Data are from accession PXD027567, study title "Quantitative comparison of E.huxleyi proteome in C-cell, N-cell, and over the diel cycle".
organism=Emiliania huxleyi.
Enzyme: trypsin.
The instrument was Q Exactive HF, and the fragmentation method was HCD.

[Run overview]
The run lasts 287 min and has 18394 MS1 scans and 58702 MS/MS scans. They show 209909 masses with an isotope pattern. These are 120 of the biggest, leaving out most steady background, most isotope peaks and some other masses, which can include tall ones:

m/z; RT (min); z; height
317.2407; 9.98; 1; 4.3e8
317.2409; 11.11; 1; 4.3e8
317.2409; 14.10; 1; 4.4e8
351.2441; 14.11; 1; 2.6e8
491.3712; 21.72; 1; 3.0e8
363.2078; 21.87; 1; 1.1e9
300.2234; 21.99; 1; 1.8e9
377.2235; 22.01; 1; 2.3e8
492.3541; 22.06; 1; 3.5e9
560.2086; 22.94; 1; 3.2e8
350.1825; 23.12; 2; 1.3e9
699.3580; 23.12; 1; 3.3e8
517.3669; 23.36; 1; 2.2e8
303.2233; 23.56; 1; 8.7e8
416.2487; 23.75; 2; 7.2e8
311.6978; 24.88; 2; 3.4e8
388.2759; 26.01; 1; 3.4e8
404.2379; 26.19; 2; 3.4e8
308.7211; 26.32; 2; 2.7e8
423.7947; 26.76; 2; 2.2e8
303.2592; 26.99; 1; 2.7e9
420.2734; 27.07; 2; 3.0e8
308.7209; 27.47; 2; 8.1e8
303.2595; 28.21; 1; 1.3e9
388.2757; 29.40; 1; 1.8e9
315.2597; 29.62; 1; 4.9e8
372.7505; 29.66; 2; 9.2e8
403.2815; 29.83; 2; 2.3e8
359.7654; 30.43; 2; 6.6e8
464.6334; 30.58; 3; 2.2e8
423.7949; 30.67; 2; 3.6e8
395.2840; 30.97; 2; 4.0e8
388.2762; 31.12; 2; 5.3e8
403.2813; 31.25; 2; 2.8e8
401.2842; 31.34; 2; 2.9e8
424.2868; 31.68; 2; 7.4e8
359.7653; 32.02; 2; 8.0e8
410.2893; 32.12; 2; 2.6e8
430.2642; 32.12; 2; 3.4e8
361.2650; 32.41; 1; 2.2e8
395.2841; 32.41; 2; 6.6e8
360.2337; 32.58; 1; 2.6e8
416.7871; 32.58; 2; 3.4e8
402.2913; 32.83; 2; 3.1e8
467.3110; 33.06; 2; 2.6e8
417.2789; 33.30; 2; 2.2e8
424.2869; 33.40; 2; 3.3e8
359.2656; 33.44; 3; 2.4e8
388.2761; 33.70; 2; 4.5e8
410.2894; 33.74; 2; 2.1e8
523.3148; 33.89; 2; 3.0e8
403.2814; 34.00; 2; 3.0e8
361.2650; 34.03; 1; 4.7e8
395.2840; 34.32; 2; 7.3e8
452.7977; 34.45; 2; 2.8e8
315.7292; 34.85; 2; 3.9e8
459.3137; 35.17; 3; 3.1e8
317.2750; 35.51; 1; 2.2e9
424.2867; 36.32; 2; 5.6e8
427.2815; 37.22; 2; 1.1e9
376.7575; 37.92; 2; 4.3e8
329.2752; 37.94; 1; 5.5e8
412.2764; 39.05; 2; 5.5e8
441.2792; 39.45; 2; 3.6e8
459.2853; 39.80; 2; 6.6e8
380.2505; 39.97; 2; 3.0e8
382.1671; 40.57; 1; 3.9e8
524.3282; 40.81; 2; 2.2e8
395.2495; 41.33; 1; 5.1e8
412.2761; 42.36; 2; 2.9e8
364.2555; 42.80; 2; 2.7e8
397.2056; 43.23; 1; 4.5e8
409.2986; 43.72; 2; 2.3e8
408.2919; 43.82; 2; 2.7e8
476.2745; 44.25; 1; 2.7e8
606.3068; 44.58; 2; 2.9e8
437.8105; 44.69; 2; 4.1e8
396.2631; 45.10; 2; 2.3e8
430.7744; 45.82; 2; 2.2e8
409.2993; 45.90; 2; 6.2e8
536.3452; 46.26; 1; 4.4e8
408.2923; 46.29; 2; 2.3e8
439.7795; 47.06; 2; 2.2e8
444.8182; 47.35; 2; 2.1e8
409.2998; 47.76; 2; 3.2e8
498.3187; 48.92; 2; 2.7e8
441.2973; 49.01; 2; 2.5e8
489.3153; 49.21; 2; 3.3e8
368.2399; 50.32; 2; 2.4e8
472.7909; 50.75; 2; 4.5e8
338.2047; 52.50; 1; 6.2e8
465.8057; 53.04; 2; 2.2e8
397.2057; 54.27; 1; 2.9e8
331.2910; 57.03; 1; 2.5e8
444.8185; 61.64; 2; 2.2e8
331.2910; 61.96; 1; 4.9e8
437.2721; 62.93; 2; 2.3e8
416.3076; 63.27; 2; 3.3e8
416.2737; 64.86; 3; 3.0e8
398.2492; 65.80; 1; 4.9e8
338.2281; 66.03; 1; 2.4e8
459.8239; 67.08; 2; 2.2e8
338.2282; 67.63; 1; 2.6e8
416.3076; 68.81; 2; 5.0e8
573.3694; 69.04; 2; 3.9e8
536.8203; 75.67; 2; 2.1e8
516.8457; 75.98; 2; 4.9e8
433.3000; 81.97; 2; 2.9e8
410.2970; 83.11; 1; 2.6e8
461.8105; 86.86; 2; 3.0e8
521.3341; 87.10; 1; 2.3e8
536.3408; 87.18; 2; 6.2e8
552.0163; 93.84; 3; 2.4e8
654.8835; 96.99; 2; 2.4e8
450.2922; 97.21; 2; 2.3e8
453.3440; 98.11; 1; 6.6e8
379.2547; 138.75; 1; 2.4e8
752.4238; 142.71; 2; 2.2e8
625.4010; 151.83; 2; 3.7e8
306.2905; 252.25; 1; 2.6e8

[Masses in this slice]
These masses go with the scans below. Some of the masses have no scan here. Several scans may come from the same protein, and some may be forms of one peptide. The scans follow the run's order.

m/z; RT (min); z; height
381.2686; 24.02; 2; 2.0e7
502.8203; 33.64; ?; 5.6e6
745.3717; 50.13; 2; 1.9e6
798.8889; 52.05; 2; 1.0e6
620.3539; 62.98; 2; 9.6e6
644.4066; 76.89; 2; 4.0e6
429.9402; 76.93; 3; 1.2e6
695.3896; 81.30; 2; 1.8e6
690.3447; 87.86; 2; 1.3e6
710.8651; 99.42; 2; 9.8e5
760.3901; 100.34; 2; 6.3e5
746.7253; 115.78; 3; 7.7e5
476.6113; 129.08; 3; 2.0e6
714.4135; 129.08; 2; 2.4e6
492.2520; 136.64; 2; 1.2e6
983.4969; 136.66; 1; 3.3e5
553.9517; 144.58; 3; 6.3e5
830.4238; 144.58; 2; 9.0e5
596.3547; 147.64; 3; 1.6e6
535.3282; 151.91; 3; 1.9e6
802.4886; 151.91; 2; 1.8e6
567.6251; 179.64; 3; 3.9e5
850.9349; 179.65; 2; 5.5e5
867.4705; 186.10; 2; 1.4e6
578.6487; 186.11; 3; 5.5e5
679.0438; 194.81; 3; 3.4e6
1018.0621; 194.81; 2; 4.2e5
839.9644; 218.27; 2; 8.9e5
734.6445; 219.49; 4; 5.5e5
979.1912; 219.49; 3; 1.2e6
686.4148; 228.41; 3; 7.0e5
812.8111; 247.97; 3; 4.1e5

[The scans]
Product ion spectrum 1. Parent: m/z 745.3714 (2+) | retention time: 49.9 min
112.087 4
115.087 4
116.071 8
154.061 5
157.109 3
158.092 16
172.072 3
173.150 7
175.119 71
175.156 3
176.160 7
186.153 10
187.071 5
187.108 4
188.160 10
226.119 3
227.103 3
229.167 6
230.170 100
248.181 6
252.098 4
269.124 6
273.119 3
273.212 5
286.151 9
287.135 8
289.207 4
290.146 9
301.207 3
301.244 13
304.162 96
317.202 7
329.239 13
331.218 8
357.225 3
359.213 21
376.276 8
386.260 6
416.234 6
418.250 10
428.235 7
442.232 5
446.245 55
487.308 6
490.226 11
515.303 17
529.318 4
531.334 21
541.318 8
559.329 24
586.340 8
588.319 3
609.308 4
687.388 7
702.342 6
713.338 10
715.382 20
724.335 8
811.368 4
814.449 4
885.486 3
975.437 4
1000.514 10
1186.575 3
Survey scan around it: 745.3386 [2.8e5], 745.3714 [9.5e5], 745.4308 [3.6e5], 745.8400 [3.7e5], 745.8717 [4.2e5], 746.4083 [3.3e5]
Shortlist: {"(+229.16)-VGEAEVADADER": 0.99}
Fragment matches:
  175.12 y1
  304.16 y2
  490.23 y4
  975.44 y9
  329.24 b1
  386.26 b2
  515.30 b3
  586.34 b4
  715.38 b5
  814.45 b6
  885.49 b7
  1000.51 b8
  1186.58 b10
  157.11 y1-H2O
  158.09 y1-NH3
  286.15 y2-H2O
  287.14 y2-NH3
  301.24 a1
  487.31 a3
  687.39 a5
  187.07 GE internal
  112.09 immonium R-NH3
  230.17 intact tag

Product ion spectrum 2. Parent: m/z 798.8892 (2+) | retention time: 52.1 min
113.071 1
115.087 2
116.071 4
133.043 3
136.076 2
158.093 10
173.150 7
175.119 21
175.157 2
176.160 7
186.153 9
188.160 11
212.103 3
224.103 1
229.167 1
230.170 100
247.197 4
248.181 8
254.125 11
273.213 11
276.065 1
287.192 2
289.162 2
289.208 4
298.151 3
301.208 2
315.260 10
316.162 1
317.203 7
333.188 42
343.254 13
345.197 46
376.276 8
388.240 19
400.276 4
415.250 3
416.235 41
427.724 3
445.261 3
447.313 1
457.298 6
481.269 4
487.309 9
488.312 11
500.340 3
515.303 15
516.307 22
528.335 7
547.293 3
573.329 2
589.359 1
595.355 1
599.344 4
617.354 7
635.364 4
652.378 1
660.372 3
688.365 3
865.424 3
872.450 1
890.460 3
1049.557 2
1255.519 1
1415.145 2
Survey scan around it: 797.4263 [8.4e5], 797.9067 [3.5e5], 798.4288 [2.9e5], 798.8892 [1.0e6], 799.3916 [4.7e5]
Shortlist: {"(+229.16)-LGGAC(+57.02)TTVC(+57.02)DGTR": 0.99}
Fragment matches:
  175.12 y1
  333.19 y3
  343.25 b1
  400.28 b2
  457.30 b3
  528.34 b4
  688.37 b5
  890.46 b7
  158.09 y1-NH3
  316.16 y3-NH3
  872.45 b7-H2O
  315.26 a1
  500.34 a4
  660.37 a5
  133.04 immonium C(cam)
  230.17 intact tag

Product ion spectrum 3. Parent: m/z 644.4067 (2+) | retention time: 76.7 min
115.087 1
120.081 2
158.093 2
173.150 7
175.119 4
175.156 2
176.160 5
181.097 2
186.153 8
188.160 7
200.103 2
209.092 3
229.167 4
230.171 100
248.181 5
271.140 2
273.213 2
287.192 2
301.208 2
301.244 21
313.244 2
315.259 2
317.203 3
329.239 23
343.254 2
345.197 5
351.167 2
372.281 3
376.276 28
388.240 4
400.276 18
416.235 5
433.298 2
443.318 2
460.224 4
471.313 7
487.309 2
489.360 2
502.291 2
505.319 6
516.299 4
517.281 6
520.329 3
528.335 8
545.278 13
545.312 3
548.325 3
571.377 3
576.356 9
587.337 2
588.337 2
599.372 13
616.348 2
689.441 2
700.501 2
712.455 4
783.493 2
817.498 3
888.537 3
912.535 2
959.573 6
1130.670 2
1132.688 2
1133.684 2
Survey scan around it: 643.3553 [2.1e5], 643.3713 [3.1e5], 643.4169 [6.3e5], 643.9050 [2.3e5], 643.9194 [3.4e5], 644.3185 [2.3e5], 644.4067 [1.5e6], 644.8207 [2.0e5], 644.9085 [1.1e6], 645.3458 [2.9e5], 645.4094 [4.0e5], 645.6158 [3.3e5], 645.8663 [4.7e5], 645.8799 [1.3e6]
Shortlist: {"(+229.16)-VAAGAIAEK(+229.16)": 0.99}
Fragment matches:
  376.28 y1
  505.32 y2
  576.36 y3
  689.44 y4
  817.50 y6
  888.54 y7
  959.57 y8
  329.24 b1
  400.28 b2
  471.31 b3
  528.34 b4
  599.37 b5
  712.46 b6
  783.49 b7
  912.54 b8
  487.31 y2-H2O
  301.24 a1
  372.28 a2
  443.32 a3
  571.38 a5
  200.10 AAG internal
  271.14 AAGA internal
  230.17 intact tag

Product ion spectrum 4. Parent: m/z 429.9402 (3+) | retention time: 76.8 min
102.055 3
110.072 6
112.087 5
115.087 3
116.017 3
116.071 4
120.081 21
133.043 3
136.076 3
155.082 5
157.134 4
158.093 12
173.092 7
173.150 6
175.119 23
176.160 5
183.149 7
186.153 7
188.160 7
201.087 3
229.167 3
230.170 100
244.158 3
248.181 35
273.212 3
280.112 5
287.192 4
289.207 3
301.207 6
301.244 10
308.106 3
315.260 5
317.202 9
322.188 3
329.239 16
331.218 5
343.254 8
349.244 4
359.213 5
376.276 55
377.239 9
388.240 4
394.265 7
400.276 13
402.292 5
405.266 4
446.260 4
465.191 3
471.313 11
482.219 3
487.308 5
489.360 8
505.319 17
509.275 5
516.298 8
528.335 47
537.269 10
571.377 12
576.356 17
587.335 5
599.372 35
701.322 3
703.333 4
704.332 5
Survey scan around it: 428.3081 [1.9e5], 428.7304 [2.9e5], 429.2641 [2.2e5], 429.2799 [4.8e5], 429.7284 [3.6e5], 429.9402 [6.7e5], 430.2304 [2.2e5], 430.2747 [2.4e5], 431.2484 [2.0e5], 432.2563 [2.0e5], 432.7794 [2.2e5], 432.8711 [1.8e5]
The same neutral mass as scan 3, at another charge and at about the same time. Shared peaks include that scan's b1, b2, b3, b4, b5, y1, y2 and y3.
Shortlist: {"(+229.16)-VAAGAIAEK(+229.16)": 0.99}
Fragment matches:
  376.28 y1
  505.32 y2
  576.36 y3
  329.24 b1
  400.28 b2
  471.31 b3
  528.34 b4
  599.37 b5
  487.31 y2-H2O
  244.16 y2-H2O 2+
  301.24 a1
  571.38 a5
  102.06 immonium E
  230.17 intact tag

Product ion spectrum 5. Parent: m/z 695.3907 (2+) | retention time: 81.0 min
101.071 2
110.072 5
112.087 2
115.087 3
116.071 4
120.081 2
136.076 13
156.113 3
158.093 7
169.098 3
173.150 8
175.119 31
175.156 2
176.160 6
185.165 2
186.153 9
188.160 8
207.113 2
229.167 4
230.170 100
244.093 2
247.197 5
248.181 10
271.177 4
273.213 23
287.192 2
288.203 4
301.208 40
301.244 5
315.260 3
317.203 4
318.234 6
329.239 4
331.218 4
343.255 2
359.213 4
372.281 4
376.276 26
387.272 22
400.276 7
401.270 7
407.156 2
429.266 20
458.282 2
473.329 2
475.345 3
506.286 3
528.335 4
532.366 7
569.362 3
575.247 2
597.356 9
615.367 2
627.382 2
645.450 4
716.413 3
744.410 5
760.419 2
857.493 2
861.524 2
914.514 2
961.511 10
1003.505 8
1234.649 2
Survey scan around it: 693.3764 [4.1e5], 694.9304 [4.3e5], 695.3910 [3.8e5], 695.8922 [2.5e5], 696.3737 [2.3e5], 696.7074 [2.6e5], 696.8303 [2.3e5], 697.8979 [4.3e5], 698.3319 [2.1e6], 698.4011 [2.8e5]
Shortlist: {"(+229.16)-AQPAYGADVLR": 0.99}
Fragment matches:
  175.12 y1
  288.20 y2
  387.27 y3
  961.51 y9
  301.21 b1
  429.27 b2
  597.36 b4
  760.42 b5
  1003.51 b8
  158.09 y1-NH3
  271.18 y2-NH3
  273.21 a1
  401.27 a2
  569.36 a4
  244.09 GAD internal
  407.16 YGAD internal
  575.25 PAYGAD internal
  101.07 immonium Q
  112.09 immonium R-NH3
  136.08 immonium Y
  230.17 intact tag

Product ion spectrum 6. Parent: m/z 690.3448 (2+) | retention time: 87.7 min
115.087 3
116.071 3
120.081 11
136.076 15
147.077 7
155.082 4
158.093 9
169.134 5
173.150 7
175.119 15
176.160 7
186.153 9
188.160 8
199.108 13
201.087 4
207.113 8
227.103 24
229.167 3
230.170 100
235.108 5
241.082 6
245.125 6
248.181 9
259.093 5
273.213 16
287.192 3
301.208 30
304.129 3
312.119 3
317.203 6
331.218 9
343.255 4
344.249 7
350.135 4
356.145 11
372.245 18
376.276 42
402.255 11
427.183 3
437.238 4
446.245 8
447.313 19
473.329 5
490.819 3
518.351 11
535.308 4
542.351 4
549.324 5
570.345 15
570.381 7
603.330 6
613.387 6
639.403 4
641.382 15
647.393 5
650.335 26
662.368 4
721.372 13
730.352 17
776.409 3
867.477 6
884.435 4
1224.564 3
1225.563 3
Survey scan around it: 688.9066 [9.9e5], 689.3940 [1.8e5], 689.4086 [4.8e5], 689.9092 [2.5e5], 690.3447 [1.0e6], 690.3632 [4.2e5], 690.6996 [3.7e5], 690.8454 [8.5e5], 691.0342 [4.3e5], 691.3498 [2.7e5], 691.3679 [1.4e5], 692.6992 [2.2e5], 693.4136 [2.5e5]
Shortlist: {"(+229.16)-AAYDAYSFSR": 0.99}
Fragment matches:
  175.12 y1
  730.35 y6
  301.21 b1
  372.25 b2
  535.31 b3
  650.34 b4
  721.37 b5
  884.44 b6
  158.09 y1-NH3
  245.13 y2-NH3
  273.21 a1
  344.25 a2
  350.14 AYD internal
  120.08 immonium F
  136.08 immonium Y
  230.17 intact tag

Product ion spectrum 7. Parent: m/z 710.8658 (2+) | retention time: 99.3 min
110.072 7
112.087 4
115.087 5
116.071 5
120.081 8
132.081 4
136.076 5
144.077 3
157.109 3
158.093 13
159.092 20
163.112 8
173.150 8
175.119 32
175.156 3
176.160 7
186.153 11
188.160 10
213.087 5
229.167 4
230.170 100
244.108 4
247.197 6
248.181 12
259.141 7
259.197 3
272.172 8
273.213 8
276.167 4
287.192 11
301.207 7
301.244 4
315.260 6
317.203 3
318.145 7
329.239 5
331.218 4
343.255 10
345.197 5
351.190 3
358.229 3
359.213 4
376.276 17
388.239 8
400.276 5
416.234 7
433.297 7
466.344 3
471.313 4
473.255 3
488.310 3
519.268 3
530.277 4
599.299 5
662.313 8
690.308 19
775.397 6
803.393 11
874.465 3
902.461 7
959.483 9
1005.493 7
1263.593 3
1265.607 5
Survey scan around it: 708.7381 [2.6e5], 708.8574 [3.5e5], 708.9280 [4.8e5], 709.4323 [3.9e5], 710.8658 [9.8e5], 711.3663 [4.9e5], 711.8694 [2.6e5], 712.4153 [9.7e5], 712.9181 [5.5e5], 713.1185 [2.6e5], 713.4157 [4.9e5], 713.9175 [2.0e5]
Shortlist: {"(+229.16)-GEGGC(+57.02)LVGWTR": 0.99}
Fragment matches:
  175.12 y1
  276.17 y2
  519.27 y4
  1005.49 y9
  287.19 b1
  416.23 b2
  473.26 b3
  530.28 b4
  690.31 b5
  803.39 b6
  902.46 b7
  959.48 b8
  157.11 y1-H2O
  158.09 y1-NH3
  259.14 y2-NH3
  259.20 a1
  388.24 a2
  662.31 a5
  775.40 a6
  874.47 a7
  112.09 immonium R-NH3
  159.09 immonium W
  230.17 intact tag

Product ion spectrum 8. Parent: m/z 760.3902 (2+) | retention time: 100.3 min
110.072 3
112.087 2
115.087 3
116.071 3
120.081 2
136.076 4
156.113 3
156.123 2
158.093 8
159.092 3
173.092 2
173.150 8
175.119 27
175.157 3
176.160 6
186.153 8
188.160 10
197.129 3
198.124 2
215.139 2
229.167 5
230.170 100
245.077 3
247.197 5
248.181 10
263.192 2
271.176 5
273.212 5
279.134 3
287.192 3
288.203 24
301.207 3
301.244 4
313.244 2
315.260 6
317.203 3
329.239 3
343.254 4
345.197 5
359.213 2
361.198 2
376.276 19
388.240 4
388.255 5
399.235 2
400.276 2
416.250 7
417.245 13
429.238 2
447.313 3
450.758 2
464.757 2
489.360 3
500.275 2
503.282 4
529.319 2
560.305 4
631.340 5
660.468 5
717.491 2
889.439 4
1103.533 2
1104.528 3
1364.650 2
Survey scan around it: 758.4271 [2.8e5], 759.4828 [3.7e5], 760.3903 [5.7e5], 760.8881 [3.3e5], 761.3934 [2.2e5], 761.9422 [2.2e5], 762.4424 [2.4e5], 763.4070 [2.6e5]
Shortlist: {"(+229.16)-WSGASNGVDELR": 0.99}
Fragment matches:
  175.12 y1
  288.20 y2
  417.25 y3
  1104.53 y11
  416.25 b1
  503.28 b2
  560.31 b3
  631.34 b4
  889.44 b7
  1103.53 b9
  158.09 y1-NH3
  271.18 y2-NH3
  399.24 y3-H2O
  388.26 a1
  112.09 immonium R-NH3
  159.09 immonium W
  230.17 intact tag

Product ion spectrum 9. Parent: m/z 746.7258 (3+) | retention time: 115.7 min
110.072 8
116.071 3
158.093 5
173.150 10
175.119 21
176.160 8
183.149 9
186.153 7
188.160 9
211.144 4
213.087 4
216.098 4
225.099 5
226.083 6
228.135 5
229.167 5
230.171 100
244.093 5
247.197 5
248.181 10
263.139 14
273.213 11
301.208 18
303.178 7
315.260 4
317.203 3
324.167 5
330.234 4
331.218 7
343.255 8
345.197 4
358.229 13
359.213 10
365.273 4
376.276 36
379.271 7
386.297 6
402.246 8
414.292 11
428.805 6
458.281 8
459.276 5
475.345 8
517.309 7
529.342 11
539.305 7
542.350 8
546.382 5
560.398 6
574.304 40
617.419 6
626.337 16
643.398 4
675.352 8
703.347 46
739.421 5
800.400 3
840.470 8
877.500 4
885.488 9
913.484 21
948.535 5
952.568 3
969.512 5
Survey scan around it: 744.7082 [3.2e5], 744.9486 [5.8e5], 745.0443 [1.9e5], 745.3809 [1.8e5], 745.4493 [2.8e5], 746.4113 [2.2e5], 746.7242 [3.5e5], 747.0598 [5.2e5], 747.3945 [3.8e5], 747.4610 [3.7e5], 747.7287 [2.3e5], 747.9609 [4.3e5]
Shortlist: {"(+229.16)-QTDEPLLNEETLSHVQR": 0.99}
Fragment matches:
  175.12 y1
  303.18 y2
  402.25 y3
  539.31 y4
  626.34 y5
  739.42 y6
  840.47 y7
  969.51 y8
  358.23 b1
  459.28 b2
  574.30 b3
  703.35 b4
  800.40 b5
  913.48 b6
  158.09 y1-NH3
  330.23 a1
  675.35 a4
  885.49 a6
  324.17 SHV internal
  110.07 immonium H
  230.17 intact tag
Probable second peptide in the scan: (+229.16)-AIQTYAAAVK(+229.16) (2+, m/z 747.46): y1 376.28, b2 414.29, y2 475.35, b3 542.35, y3 546.38, y4 617.42, b4 643.40, b6 877.50, b7 948.54, y7 952.57

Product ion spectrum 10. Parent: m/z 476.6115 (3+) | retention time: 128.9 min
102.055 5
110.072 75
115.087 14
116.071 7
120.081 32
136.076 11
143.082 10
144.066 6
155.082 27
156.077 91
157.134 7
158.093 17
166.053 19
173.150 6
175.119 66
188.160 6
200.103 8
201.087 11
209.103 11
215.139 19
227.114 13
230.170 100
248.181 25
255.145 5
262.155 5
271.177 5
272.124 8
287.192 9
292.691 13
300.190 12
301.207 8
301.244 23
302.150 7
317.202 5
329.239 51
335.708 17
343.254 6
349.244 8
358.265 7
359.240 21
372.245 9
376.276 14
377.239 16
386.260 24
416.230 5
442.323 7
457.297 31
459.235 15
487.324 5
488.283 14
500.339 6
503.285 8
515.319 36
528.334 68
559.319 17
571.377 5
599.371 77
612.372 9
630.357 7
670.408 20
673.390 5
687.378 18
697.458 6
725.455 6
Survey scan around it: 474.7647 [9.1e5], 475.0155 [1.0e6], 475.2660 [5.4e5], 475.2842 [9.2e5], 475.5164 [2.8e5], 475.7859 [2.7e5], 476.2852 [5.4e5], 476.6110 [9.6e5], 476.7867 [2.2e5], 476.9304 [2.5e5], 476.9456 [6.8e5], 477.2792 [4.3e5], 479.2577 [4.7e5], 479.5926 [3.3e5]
Shortlist: {"(+229.16)-GVAAAAAGAAEALR": 0.99}
Fragment matches:
  175.12 y1
  359.24 y3
  488.28 y4
  559.32 y5
  630.36 y6
  687.38 y7
  287.19 b1
  386.26 b2
  457.30 b3
  528.33 b4
  599.37 b5
  670.41 b6
  158.09 y1-NH3
  271.18 y2-NH3
  358.27 a2
  500.34 a4
  571.38 a5
  200.10 AAG internal
  272.12 AAE internal
  102.06 immonium E
  230.17 intact tag

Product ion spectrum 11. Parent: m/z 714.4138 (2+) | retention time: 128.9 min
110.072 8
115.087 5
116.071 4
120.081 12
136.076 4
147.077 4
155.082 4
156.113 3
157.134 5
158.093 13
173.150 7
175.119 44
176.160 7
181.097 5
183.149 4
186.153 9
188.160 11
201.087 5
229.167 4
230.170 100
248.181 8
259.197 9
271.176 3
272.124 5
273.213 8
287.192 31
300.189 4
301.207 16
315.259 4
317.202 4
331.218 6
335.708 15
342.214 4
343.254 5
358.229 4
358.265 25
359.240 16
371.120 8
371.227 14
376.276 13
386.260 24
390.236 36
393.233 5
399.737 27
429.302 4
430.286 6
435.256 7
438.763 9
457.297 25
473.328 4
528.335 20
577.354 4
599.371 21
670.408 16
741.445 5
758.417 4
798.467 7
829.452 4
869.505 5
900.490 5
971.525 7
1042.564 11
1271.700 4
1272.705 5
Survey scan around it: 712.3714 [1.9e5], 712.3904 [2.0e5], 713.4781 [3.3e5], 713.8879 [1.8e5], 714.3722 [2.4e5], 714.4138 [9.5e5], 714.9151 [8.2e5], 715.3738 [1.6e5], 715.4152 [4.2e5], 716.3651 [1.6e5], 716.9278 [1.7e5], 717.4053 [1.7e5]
The same neutral mass as scan 10, at another charge and at about the same time. Shared peaks include scan 10's b1, b2, b3, b4, b5, b6, y1 and y3.
Shortlist: {"(+229.16)-GVAAAAAGAAEALR": 0.99}
Fragment matches:
  175.12 y1
  359.24 y3
  758.42 y8
  829.45 y9
  900.49 y10
  971.53 y11
  1042.56 y12
  287.19 b1
  386.26 b2
  457.30 b3
  528.34 b4
  599.37 b5
  670.41 b6
  741.45 b7
  798.47 b8
  869.51 b9
  158.09 y1-NH3
  271.18 y2-NH3
  342.21 y3-NH3
  259.20 a1
  358.27 a2
  429.30 a3
  201.09 AE internal
  272.12 AAE internal
  230.17 intact tag

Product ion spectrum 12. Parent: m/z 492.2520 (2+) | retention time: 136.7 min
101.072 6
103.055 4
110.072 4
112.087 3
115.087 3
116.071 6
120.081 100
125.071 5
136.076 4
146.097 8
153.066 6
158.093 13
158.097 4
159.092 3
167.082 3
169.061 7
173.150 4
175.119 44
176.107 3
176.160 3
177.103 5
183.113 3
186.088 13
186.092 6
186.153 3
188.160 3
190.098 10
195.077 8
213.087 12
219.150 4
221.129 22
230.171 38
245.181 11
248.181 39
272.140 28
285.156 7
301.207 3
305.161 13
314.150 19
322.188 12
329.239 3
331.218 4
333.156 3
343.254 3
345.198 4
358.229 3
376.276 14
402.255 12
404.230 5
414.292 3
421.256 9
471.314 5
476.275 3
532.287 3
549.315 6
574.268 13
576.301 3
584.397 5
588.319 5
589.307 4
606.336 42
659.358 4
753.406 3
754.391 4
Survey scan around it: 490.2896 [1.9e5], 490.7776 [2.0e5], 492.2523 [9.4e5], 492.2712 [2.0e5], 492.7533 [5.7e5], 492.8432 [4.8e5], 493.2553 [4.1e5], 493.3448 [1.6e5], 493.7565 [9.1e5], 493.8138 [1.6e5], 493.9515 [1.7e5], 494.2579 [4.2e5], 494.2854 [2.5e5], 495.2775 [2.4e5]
Shortlist: {"(+42.01)-STFGQVFR": 0.98}
Fragment matches:
  175.12 y1
  322.19 y2
  421.26 y3
  549.32 y4
  606.34 y5
  753.41 y6
  158.09 y1-NH3
  305.16 y2-NH3
  404.23 y3-NH3
  532.29 y4-NH3
  589.31 y5-NH3
  213.09 b2-H2O
  186.09 GQ internal
  285.16 GQV internal
  333.16 FGQ internal
  101.07 immonium Q
  112.09 immonium R-NH3
  120.08 immonium F

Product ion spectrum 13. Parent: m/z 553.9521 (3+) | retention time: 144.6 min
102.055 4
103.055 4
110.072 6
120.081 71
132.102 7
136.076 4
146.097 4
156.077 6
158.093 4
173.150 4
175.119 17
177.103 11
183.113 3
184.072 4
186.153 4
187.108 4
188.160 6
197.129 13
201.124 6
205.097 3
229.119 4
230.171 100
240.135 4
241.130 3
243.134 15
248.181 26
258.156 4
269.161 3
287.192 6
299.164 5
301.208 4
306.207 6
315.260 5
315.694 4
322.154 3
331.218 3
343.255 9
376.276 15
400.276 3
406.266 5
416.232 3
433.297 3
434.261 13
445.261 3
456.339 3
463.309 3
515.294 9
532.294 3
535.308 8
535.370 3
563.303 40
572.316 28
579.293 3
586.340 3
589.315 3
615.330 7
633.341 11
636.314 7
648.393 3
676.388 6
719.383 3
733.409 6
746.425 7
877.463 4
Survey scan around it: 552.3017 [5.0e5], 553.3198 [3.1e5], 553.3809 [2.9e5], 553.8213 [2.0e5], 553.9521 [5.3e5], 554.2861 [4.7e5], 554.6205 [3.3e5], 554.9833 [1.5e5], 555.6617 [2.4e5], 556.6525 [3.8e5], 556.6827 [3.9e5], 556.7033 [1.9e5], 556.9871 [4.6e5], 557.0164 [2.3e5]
Shortlist: {"(+229.16)-GFEIGSGFGGTVM(+15.99)R": 0.99}
Fragment matches:
  175.12 y1
  322.15 y2
  579.29 y5
  636.31 y6
  287.19 b1
  434.26 b2
  563.30 b3
  676.39 b4
  733.41 b5
  877.46 b7
  158.09 y1-NH3
  258.16 y2-CH4SO
  515.29 y5-CH4SO
  572.32 y6-CH4SO
  719.38 y7-CH4SO
  406.27 a2
  535.31 a3
  648.39 a4
  102.06 immonium E
  120.08 immonium F
  230.17 intact tag

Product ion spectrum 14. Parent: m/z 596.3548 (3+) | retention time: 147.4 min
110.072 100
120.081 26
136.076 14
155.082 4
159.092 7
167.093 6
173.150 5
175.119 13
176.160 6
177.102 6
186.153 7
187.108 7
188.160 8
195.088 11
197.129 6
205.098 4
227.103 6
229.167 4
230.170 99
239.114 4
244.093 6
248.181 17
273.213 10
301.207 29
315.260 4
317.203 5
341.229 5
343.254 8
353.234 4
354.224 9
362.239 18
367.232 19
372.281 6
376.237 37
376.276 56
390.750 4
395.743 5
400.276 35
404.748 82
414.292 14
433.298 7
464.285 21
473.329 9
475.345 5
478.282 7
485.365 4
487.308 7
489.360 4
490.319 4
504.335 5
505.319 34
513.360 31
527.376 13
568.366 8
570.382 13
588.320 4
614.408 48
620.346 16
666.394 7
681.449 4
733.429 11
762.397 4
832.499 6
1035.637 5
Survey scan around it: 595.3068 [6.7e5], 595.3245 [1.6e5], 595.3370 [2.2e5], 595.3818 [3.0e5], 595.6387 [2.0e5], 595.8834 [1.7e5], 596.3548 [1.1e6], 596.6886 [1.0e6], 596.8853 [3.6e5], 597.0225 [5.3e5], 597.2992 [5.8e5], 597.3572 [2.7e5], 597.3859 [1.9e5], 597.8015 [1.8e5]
Shortlist: {"(+229.16)-AVLTHGFVLDEK(+229.16)": 0.99}
Fragment matches:
  376.28 y1
  505.32 y2
  620.35 y3
  733.43 y4
  832.50 y5
  301.21 b1
  400.28 b2
  513.36 b3
  614.41 b4
  376.24 b5 2+
  404.75 b6 2+
  478.28 b7 2+
  487.31 y2-H2O
  367.23 b5-H2O 2+
  395.74 b6-H2O 2+
  273.21 a1
  372.28 a2
  485.37 a3
  167.09 HG-CO internal
  177.10 GF-CO internal
  195.09 HG internal
  205.10 GF internal
  239.11 TH internal
  110.07 immonium H
  120.08 immonium F
  230.17 intact tag

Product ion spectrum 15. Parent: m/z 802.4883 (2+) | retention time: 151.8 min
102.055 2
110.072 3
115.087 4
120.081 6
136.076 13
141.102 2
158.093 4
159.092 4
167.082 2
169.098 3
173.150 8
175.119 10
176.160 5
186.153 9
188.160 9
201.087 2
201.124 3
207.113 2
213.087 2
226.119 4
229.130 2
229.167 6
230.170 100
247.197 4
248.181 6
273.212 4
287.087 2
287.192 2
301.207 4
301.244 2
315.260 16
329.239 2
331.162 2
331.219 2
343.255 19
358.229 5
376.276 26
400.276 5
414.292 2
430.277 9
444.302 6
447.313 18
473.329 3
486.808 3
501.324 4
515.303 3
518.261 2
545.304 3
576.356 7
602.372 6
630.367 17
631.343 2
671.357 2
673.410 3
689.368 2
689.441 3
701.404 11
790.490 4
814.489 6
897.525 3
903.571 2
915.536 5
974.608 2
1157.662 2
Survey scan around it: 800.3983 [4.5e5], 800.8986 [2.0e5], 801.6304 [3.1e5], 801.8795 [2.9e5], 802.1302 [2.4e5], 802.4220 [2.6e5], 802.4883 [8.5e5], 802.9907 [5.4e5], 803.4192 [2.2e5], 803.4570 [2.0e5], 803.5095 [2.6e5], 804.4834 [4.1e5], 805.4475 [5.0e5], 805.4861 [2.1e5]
Shortlist: {"(+229.16)-LTGEAITLEAK(+229.16)": 0.99}
Fragment matches:
  376.28 y1
  447.31 y2
  576.36 y3
  689.44 y4
  790.49 y5
  903.57 y6
  974.61 y7
  343.26 b1
  444.30 b2
  501.32 b3
  630.37 b4
  701.40 b5
  814.49 b6
  915.54 b7
  1157.66 b9
  897.53 b7-H2O
  315.26 a1
  473.33 a3
  602.37 a4
  673.41 a5
  102.06 immonium E
  230.17 intact tag

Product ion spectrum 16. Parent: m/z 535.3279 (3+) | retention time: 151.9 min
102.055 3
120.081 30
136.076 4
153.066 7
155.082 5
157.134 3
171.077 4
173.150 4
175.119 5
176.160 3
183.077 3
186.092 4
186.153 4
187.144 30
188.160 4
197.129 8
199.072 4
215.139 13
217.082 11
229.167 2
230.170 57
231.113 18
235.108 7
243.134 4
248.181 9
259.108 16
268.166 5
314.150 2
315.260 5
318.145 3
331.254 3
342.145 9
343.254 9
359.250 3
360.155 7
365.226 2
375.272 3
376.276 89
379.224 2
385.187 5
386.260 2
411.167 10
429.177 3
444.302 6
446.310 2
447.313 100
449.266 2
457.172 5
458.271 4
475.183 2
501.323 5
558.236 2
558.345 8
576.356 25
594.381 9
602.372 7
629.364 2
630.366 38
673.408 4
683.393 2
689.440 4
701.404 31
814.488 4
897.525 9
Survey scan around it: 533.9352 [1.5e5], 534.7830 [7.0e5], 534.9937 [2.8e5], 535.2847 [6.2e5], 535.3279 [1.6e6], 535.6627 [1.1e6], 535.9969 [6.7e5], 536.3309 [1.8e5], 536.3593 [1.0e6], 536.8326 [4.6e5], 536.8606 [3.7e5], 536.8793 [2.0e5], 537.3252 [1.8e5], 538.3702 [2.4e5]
Same neutral mass as scan 15, in a different charge state and at about the same time. Shared peaks include scan 15's b3, b4, b5, b6, y1, y2, y3 and y4.
Shortlist: {"(+229.16)-LTGEAITLEAK(+229.16)": 0.99}
Fragment matches:
  376.28 y1
  447.31 y2
  576.36 y3
  689.44 y4
  343.25 b1
  444.30 b2
  501.32 b3
  630.37 b4
  701.40 b5
  814.49 b6
  359.25 y1-NH3
  558.35 y3-H2O
  683.39 b5-H2O
  897.53 b7-H2O
  315.26 a1
  602.37 a4
  673.41 a5
  187.14 IT-CO internal
  197.13 IT-H2O internal
  215.14 IT internal
  243.13 LE internal
  102.06 immonium E
  230.17 intact tag

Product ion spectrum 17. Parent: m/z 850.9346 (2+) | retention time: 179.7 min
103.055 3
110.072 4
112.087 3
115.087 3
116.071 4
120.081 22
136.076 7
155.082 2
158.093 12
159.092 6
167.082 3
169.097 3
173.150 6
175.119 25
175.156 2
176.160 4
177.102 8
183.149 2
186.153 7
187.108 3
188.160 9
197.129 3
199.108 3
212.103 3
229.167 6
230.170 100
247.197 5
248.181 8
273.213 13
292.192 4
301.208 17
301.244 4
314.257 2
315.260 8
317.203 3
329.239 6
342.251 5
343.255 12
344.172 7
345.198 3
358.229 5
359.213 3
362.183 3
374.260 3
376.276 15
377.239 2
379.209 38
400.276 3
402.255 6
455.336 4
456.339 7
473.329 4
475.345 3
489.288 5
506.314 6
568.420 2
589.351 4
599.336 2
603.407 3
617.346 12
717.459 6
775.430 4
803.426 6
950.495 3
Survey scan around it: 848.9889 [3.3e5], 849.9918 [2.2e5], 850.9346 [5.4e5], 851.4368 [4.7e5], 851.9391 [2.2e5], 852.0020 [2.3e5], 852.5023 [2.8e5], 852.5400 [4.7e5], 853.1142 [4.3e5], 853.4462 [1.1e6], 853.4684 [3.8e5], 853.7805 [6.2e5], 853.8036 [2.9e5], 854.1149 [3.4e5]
Shortlist: {"(+229.16)-ATSQWFASVDGFR": 0.99}
Fragment matches:
  175.12 y1
  379.21 y3
  301.21 b1
  402.26 b2
  489.29 b3
  617.35 b4
  803.43 b5
  950.50 b6
  158.09 y1-NH3
  362.18 y3-NH3
  599.34 b4-H2O
  273.21 a1
  374.26 a2
  589.35 a4
  775.43 a5
  112.09 immonium R-NH3
  120.08 immonium F
  159.09 immonium W
  230.17 intact tag

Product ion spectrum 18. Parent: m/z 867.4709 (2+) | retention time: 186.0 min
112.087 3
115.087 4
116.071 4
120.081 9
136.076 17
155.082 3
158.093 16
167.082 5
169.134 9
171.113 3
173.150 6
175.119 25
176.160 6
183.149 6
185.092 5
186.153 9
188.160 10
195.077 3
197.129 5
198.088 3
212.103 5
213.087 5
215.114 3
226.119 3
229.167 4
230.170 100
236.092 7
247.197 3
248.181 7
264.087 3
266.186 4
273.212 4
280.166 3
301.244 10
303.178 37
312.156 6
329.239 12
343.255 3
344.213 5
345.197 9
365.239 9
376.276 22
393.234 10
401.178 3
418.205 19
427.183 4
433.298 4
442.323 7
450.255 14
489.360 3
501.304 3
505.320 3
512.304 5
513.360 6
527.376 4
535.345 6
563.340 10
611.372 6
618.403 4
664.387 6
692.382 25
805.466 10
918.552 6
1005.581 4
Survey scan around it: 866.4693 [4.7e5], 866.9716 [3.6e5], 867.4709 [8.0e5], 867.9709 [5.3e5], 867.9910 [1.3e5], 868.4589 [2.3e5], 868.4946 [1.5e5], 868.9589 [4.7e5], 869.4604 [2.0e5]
Shortlist: {"(+229.16)-YGLELLSPVDDAGR": 0.99}
Fragment matches:
  175.12 y1
  303.18 y3
  418.21 y4
  393.23 b1
  450.26 b2
  563.34 b3
  692.38 b4
  805.47 b5
  918.55 b6
  1005.58 b7
  158.09 y1-NH3
  215.11 y2-NH3
  401.18 y4-NH3
  365.24 a1
  535.35 a3
  664.39 a4
  312.16 PVD internal
  427.18 PVDD internal
  112.09 immonium R-NH3
  136.08 immonium Y
  230.17 intact tag

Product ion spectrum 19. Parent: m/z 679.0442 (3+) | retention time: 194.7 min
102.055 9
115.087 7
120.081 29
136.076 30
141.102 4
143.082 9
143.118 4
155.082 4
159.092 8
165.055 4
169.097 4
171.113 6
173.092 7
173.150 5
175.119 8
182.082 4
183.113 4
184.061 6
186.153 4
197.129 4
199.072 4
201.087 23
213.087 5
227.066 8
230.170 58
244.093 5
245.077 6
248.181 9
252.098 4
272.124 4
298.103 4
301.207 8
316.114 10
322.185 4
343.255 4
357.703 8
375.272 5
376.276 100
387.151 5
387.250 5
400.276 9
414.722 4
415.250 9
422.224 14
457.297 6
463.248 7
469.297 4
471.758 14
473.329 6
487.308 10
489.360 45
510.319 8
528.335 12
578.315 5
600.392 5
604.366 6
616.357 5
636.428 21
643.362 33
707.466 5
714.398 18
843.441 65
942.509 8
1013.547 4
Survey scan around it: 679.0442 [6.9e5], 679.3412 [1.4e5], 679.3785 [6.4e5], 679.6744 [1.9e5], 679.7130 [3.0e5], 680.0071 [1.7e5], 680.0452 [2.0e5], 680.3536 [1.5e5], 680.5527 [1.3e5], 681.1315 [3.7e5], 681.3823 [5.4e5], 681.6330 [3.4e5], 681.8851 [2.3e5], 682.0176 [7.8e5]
Shortlist: {"(+229.16)-ANIDAEVAAEDAFLK(+229.16)": 0.99}
Fragment matches:
  376.28 y1
  489.36 y2
  636.43 y3
  707.47 y4
  301.21 b1
  415.25 b2
  528.34 b3
  643.36 b4
  714.40 b5
  843.44 b6
  942.51 b7
  1013.55 b8
  510.32 b3-H2O
  115.09 AA-CO internal
  143.08 AA internal
  143.12 VA-CO internal
  171.11 VA internal
  173.09 AE-CO internal
  201.09 AE internal
  227.07 ED-H2O internal
  245.08 ED internal
  272.12 AAE internal
  298.10 DAE-H2O internal
  316.11 DAE internal
  387.15 AAED internal
  102.06 immonium E
  120.08 immonium F
  230.17 intact tag

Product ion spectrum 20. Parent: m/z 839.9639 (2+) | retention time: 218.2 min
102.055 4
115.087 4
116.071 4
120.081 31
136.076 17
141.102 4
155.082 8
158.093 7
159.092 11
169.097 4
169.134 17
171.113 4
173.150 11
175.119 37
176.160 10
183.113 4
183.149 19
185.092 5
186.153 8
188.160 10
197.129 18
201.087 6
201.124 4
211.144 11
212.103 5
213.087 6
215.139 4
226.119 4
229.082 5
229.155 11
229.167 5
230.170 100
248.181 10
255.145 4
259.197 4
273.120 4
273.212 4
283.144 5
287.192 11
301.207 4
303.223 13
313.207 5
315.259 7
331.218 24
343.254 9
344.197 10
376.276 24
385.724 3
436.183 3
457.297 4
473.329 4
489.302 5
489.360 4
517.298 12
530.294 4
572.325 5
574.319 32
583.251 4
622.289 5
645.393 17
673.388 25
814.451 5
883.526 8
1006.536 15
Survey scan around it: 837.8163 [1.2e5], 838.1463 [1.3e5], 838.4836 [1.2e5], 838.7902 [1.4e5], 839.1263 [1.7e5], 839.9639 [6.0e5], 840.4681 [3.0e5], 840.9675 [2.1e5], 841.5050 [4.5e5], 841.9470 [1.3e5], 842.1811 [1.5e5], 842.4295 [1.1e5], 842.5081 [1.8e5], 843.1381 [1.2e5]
Shortlist: {"(+229.16)-TWGVPIPVFYDR": 0.85}
Fragment matches:
  175.12 y1
  1006.54 y8
  331.22 b1
  517.30 b2
  574.32 b3
  673.39 b4
  883.53 b6
  158.09 y1-NH3
  273.12 y2-NH3
  436.18 y3-NH3
  583.25 y4-NH3
  303.22 a1
  489.30 a2
  645.39 a4
  344.20 PVF internal
  622.29 PVFYD internal
  120.08 immonium F
  136.08 immonium Y
  159.09 immonium W
  230.17 intact tag

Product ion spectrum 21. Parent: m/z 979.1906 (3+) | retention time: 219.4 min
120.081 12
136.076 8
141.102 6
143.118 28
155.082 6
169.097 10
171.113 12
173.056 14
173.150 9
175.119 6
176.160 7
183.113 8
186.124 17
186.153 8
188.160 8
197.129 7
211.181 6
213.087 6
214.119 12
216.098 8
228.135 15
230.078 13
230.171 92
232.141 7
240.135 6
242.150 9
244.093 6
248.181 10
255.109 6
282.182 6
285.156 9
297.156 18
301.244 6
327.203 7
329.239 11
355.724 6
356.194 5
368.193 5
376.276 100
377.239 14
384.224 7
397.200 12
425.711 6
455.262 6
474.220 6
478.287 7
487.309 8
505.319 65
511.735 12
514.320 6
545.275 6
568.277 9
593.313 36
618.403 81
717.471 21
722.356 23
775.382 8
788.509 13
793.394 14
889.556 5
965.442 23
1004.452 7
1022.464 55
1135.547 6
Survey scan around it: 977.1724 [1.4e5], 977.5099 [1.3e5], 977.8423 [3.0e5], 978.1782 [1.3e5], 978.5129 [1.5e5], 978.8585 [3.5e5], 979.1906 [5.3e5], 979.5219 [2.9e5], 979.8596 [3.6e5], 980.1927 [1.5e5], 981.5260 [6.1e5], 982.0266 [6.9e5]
Shortlist: {"(+229.16)-FTDEAGDGLAGLNVLGDGNTAVIEK(+229.16) as its M+1 isotope": 0.99}
Fragment matches:
  376.28 y1
  505.32 y2
  618.40 y3
  717.47 y4
  788.51 y5
  889.56 y6
  377.24 b1
  478.29 b2
  593.31 b3
  722.36 b4
  793.39 b5
  965.44 b7
  1022.46 b8
  1135.55 b9
  487.31 y2-H2O
  775.38 b5-H2O
  1004.45 b8-H2O
  143.12 GL-CO internal
  171.11 GL internal
  173.06 GD internal
  186.12 NV-CO internal
  214.12 NV internal
  216.10 NT internal
  228.14 LN internal
  230.08 GDG internal
  242.15 GLA internal
  244.09 AGD internal
  285.16 GLN internal
  327.20 LNV internal
  356.19 AGLN internal
  384.22 GLNV internal
  120.08 immonium F
  230.17 intact tag

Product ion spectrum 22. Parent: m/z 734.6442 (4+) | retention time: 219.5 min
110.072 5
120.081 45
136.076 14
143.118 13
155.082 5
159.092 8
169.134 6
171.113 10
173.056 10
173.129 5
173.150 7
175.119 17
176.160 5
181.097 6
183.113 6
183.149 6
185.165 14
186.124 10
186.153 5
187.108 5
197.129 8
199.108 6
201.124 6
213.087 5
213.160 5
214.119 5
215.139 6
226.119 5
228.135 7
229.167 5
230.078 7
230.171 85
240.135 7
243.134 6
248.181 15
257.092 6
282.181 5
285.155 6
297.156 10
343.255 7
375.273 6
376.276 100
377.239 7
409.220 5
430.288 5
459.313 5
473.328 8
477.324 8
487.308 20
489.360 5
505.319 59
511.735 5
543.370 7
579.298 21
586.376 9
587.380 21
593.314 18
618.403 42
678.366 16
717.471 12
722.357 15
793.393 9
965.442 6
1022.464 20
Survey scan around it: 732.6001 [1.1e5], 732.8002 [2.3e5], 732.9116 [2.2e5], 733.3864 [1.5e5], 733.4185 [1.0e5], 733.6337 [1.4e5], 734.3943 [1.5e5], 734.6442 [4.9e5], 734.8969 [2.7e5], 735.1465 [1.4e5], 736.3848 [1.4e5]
Shortlist: {"(+229.16)-FTDEAGDGLAGLNVLGDGNTAVIEK(+229.16) as its M+1 isotope": 0.90}
Fragment matches:
  376.28 y1
  505.32 y2
  618.40 y3
  717.47 y4
  377.24 b1
  593.31 b3
  722.36 b4
  793.39 b5
  965.44 b7
  1022.46 b8
  487.31 y2-H2O
  143.12 GL-CO internal
  171.11 GL internal
  173.06 GD internal
  185.17 VL-CO internal
  186.12 NV-CO internal
  213.16 VL internal
  214.12 NV internal
  215.14 IE-CO internal
  228.14 LN internal
  230.08 GDG internal
  243.13 IE internal
  285.16 GLN internal
  120.08 immonium F
  230.17 intact tag

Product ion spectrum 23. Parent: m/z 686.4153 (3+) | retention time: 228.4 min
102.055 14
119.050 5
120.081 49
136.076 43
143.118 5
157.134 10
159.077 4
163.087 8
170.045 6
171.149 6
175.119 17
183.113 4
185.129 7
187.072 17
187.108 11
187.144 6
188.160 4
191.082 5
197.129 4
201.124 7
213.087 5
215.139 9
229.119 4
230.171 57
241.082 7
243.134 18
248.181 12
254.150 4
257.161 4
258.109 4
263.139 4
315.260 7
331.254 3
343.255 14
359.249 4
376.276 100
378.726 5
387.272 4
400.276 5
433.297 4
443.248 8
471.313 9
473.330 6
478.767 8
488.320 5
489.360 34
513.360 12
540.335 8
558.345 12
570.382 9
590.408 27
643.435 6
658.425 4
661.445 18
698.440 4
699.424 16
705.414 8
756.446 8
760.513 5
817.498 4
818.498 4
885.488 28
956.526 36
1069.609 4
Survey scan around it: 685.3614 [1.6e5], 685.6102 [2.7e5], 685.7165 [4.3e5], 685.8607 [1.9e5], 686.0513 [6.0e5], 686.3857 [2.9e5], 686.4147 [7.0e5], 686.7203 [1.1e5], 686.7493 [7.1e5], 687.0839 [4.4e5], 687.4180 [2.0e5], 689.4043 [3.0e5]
Shortlist: {"(+229.16)-LGLGEGEALEVVATLK(+229.16)": 0.99}
Fragment matches:
  376.28 y1
  489.36 y2
  590.41 y3
  661.45 y4
  760.51 y5
  343.26 b1
  400.28 b2
  513.36 b3
  570.38 b4
  699.42 b5
  756.45 b6
  885.49 b7
  956.53 b8
  1069.61 b9
  359.25 y1-NH3
  643.44 y4-H2O
  315.26 a1
  157.13 AL-CO internal
  159.08 GE-CO internal
  185.13 AL internal
  187.07 GE internal
  187.14 TL-CO internal
  197.13 TL-H2O internal
  201.12 EV-CO internal
  215.14 TL internal
  229.12 EV internal
  243.13 LE internal
  258.11 GEA internal
  102.06 immonium E
  230.17 intact tag

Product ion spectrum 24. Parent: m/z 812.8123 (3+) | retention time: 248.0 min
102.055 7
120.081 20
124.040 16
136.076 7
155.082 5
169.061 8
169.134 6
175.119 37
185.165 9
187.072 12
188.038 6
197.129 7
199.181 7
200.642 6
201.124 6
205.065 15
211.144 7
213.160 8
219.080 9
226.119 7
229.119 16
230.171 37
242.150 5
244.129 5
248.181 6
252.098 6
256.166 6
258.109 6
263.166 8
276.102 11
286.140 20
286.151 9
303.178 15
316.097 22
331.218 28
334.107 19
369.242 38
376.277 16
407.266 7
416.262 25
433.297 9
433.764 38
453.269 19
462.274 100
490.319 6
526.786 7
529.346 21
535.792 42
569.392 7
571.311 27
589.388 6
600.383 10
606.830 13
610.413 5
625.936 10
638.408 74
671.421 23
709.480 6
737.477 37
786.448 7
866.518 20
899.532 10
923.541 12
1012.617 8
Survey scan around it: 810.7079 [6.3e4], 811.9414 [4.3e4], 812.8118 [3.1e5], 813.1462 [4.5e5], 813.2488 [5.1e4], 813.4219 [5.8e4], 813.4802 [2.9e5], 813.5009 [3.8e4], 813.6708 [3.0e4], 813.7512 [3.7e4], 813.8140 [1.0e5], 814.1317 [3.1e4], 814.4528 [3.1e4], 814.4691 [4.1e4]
Shortlist: {"(+229.16)-TPPLVEGM(+15.99)AALVLIDAALLQR": 0.99}
Fragment matches:
  175.12 y1
  303.18 y2
  416.26 y3
  529.35 y4
  600.38 y5
  671.42 y6
  786.45 y7
  899.53 y8
  1012.62 y9
  331.22 b1
  638.41 b4
  737.48 b5
  866.52 b6
  923.54 b7
  286.15 y2-NH3
  610.41 a4
  709.48 a5
  256.17 AAL internal
  258.11 DAA internal
  276.10 GM(+15.99)A internal
  286.14 VEG internal
  316.10 EGM(+15.99)-H2O internal
  334.11 EGM(+15.99) internal
  407.27 PPLV internal
  102.06 immonium E
  230.17 intact tag

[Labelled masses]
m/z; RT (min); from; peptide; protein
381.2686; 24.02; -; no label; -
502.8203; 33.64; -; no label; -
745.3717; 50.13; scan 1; (+229.16)-VGEAEVADADER; Chorismate synthase (A0A7S3SFT2)
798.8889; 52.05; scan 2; (+229.16)-LGGAC(+57.02)TTVC(+57.02)DGTR; Chorismate synthase (A0A7S3SFT2)
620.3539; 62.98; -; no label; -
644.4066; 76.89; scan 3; (+229.16)-VAAGAIAEK(+229.16); Chorismate synthase (A0A7S3SFT2)
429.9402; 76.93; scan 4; (+229.16)-VAAGAIAEK(+229.16); Chorismate synthase (A0A7S3SFT2)
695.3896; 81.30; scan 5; (+229.16)-AQPAYGADVLR; isoleucine--tRNA ligase (A0A7S3S397)
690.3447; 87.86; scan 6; (+229.16)-AAYDAYSFSR; isoleucine--tRNA ligase (A0A7S3S397)
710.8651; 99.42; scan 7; (+229.16)-GEGGC(+57.02)LVGWTR; Chorismate synthase (A0A7S3SFT2)
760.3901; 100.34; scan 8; (+229.16)-WSGASNGVDELR; isoleucine--tRNA ligase (A0A7S3S397)
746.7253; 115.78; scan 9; (+229.16)-QTDEPLLNEETLSHVQR; isoleucine--tRNA ligase (A0A7S3S397)
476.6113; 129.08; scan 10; (+229.16)-GVAAAAAGAAEALR; Chorismate synthase (A0A7S3SFT2)
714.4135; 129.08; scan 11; (+229.16)-GVAAAAAGAAEALR; Chorismate synthase (A0A7S3SFT2)
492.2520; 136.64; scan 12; (+42.01)-STFGQVFR; Chorismate synthase (A0A7S3SFT2)
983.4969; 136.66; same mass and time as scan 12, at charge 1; (+42.01)-STFGQVFR; Chorismate synthase (A0A7S3SFT2)
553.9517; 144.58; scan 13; (+229.16)-GFEIGSGFGGTVM(+15.99)R; Chorismate synthase (A0A7S3SFT2)
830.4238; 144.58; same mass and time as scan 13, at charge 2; (+229.16)-GFEIGSGFGGTVM(+15.99)R; Chorismate synthase (A0A7S3SFT2)
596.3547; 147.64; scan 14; (+229.16)-AVLTHGFVLDEK(+229.16); isoleucine--tRNA ligase (A0A7S3S397)
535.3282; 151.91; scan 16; (+229.16)-LTGEAITLEAK(+229.16); Chorismate synthase (A0A7S3SFT2)
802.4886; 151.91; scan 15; (+229.16)-LTGEAITLEAK(+229.16); Chorismate synthase (A0A7S3SFT2)
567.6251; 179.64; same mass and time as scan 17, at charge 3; (+229.16)-ATSQWFASVDGFR; isoleucine--tRNA ligase (A0A7S3S397)
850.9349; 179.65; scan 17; (+229.16)-ATSQWFASVDGFR; isoleucine--tRNA ligase (A0A7S3S397)
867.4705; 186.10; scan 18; (+229.16)-YGLELLSPVDDAGR; isoleucine--tRNA ligase (A0A7S3S397)
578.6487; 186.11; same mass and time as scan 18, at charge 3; (+229.16)-YGLELLSPVDDAGR; isoleucine--tRNA ligase (A0A7S3S397)
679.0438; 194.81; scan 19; (+229.16)-ANIDAEVAAEDAFLK(+229.16); Chorismate synthase (A0A7S3SFT2)
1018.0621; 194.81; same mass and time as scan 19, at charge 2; (+229.16)-ANIDAEVAAEDAFLK(+229.16); Chorismate synthase (A0A7S3SFT2)
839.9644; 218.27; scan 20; (+229.16)-TWGVPIPVFYDR; isoleucine--tRNA ligase (A0A7S3S397)
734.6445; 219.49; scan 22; (+229.16)-FTDEAGDGLAGLNVLGDGNTAVIEK(+229.16) as its M+1 isotope; isoleucine--tRNA ligase (A0A7S3S397)
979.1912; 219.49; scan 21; (+229.16)-FTDEAGDGLAGLNVLGDGNTAVIEK(+229.16) as its M+1 isotope; isoleucine--tRNA ligase (A0A7S3S397)
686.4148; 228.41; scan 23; (+229.16)-LGLGEGEALEVVATLK(+229.16); isoleucine--tRNA ligase (A0A7S3S397)
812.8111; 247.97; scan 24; (+229.16)-TPPLVEGM(+15.99)AALVLIDAALLQR; Chorismate synthase (A0A7S3SFT2)

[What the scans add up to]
- Scans 1, 2, 3, 4, 7, 10, 11, 12, 13, 15, 16, 19 and 24: 10 peptides of Chorismate synthase (EHUX00137_LOCUS19442, A0A7S3SFT2). These scans cover residues 15-22, 146-154, 184-194, 215-226, 229-243, 263-276, 381-394, 460-470, 481-501 and 504-516 of its 551 residues.
- Scans 5, 6, 8, 9, 14, 17, 18, 20, 21, 22 and 23: 10 peptides of isoleucine--tRNA ligase (EHUX00137_LOCUS13197, A0A7S3S397). These scans cover residues 332-347, 400-438, 469-481, 519-547, 640-651, 677-687, 762-771 and 917-928 of its 1022 residues.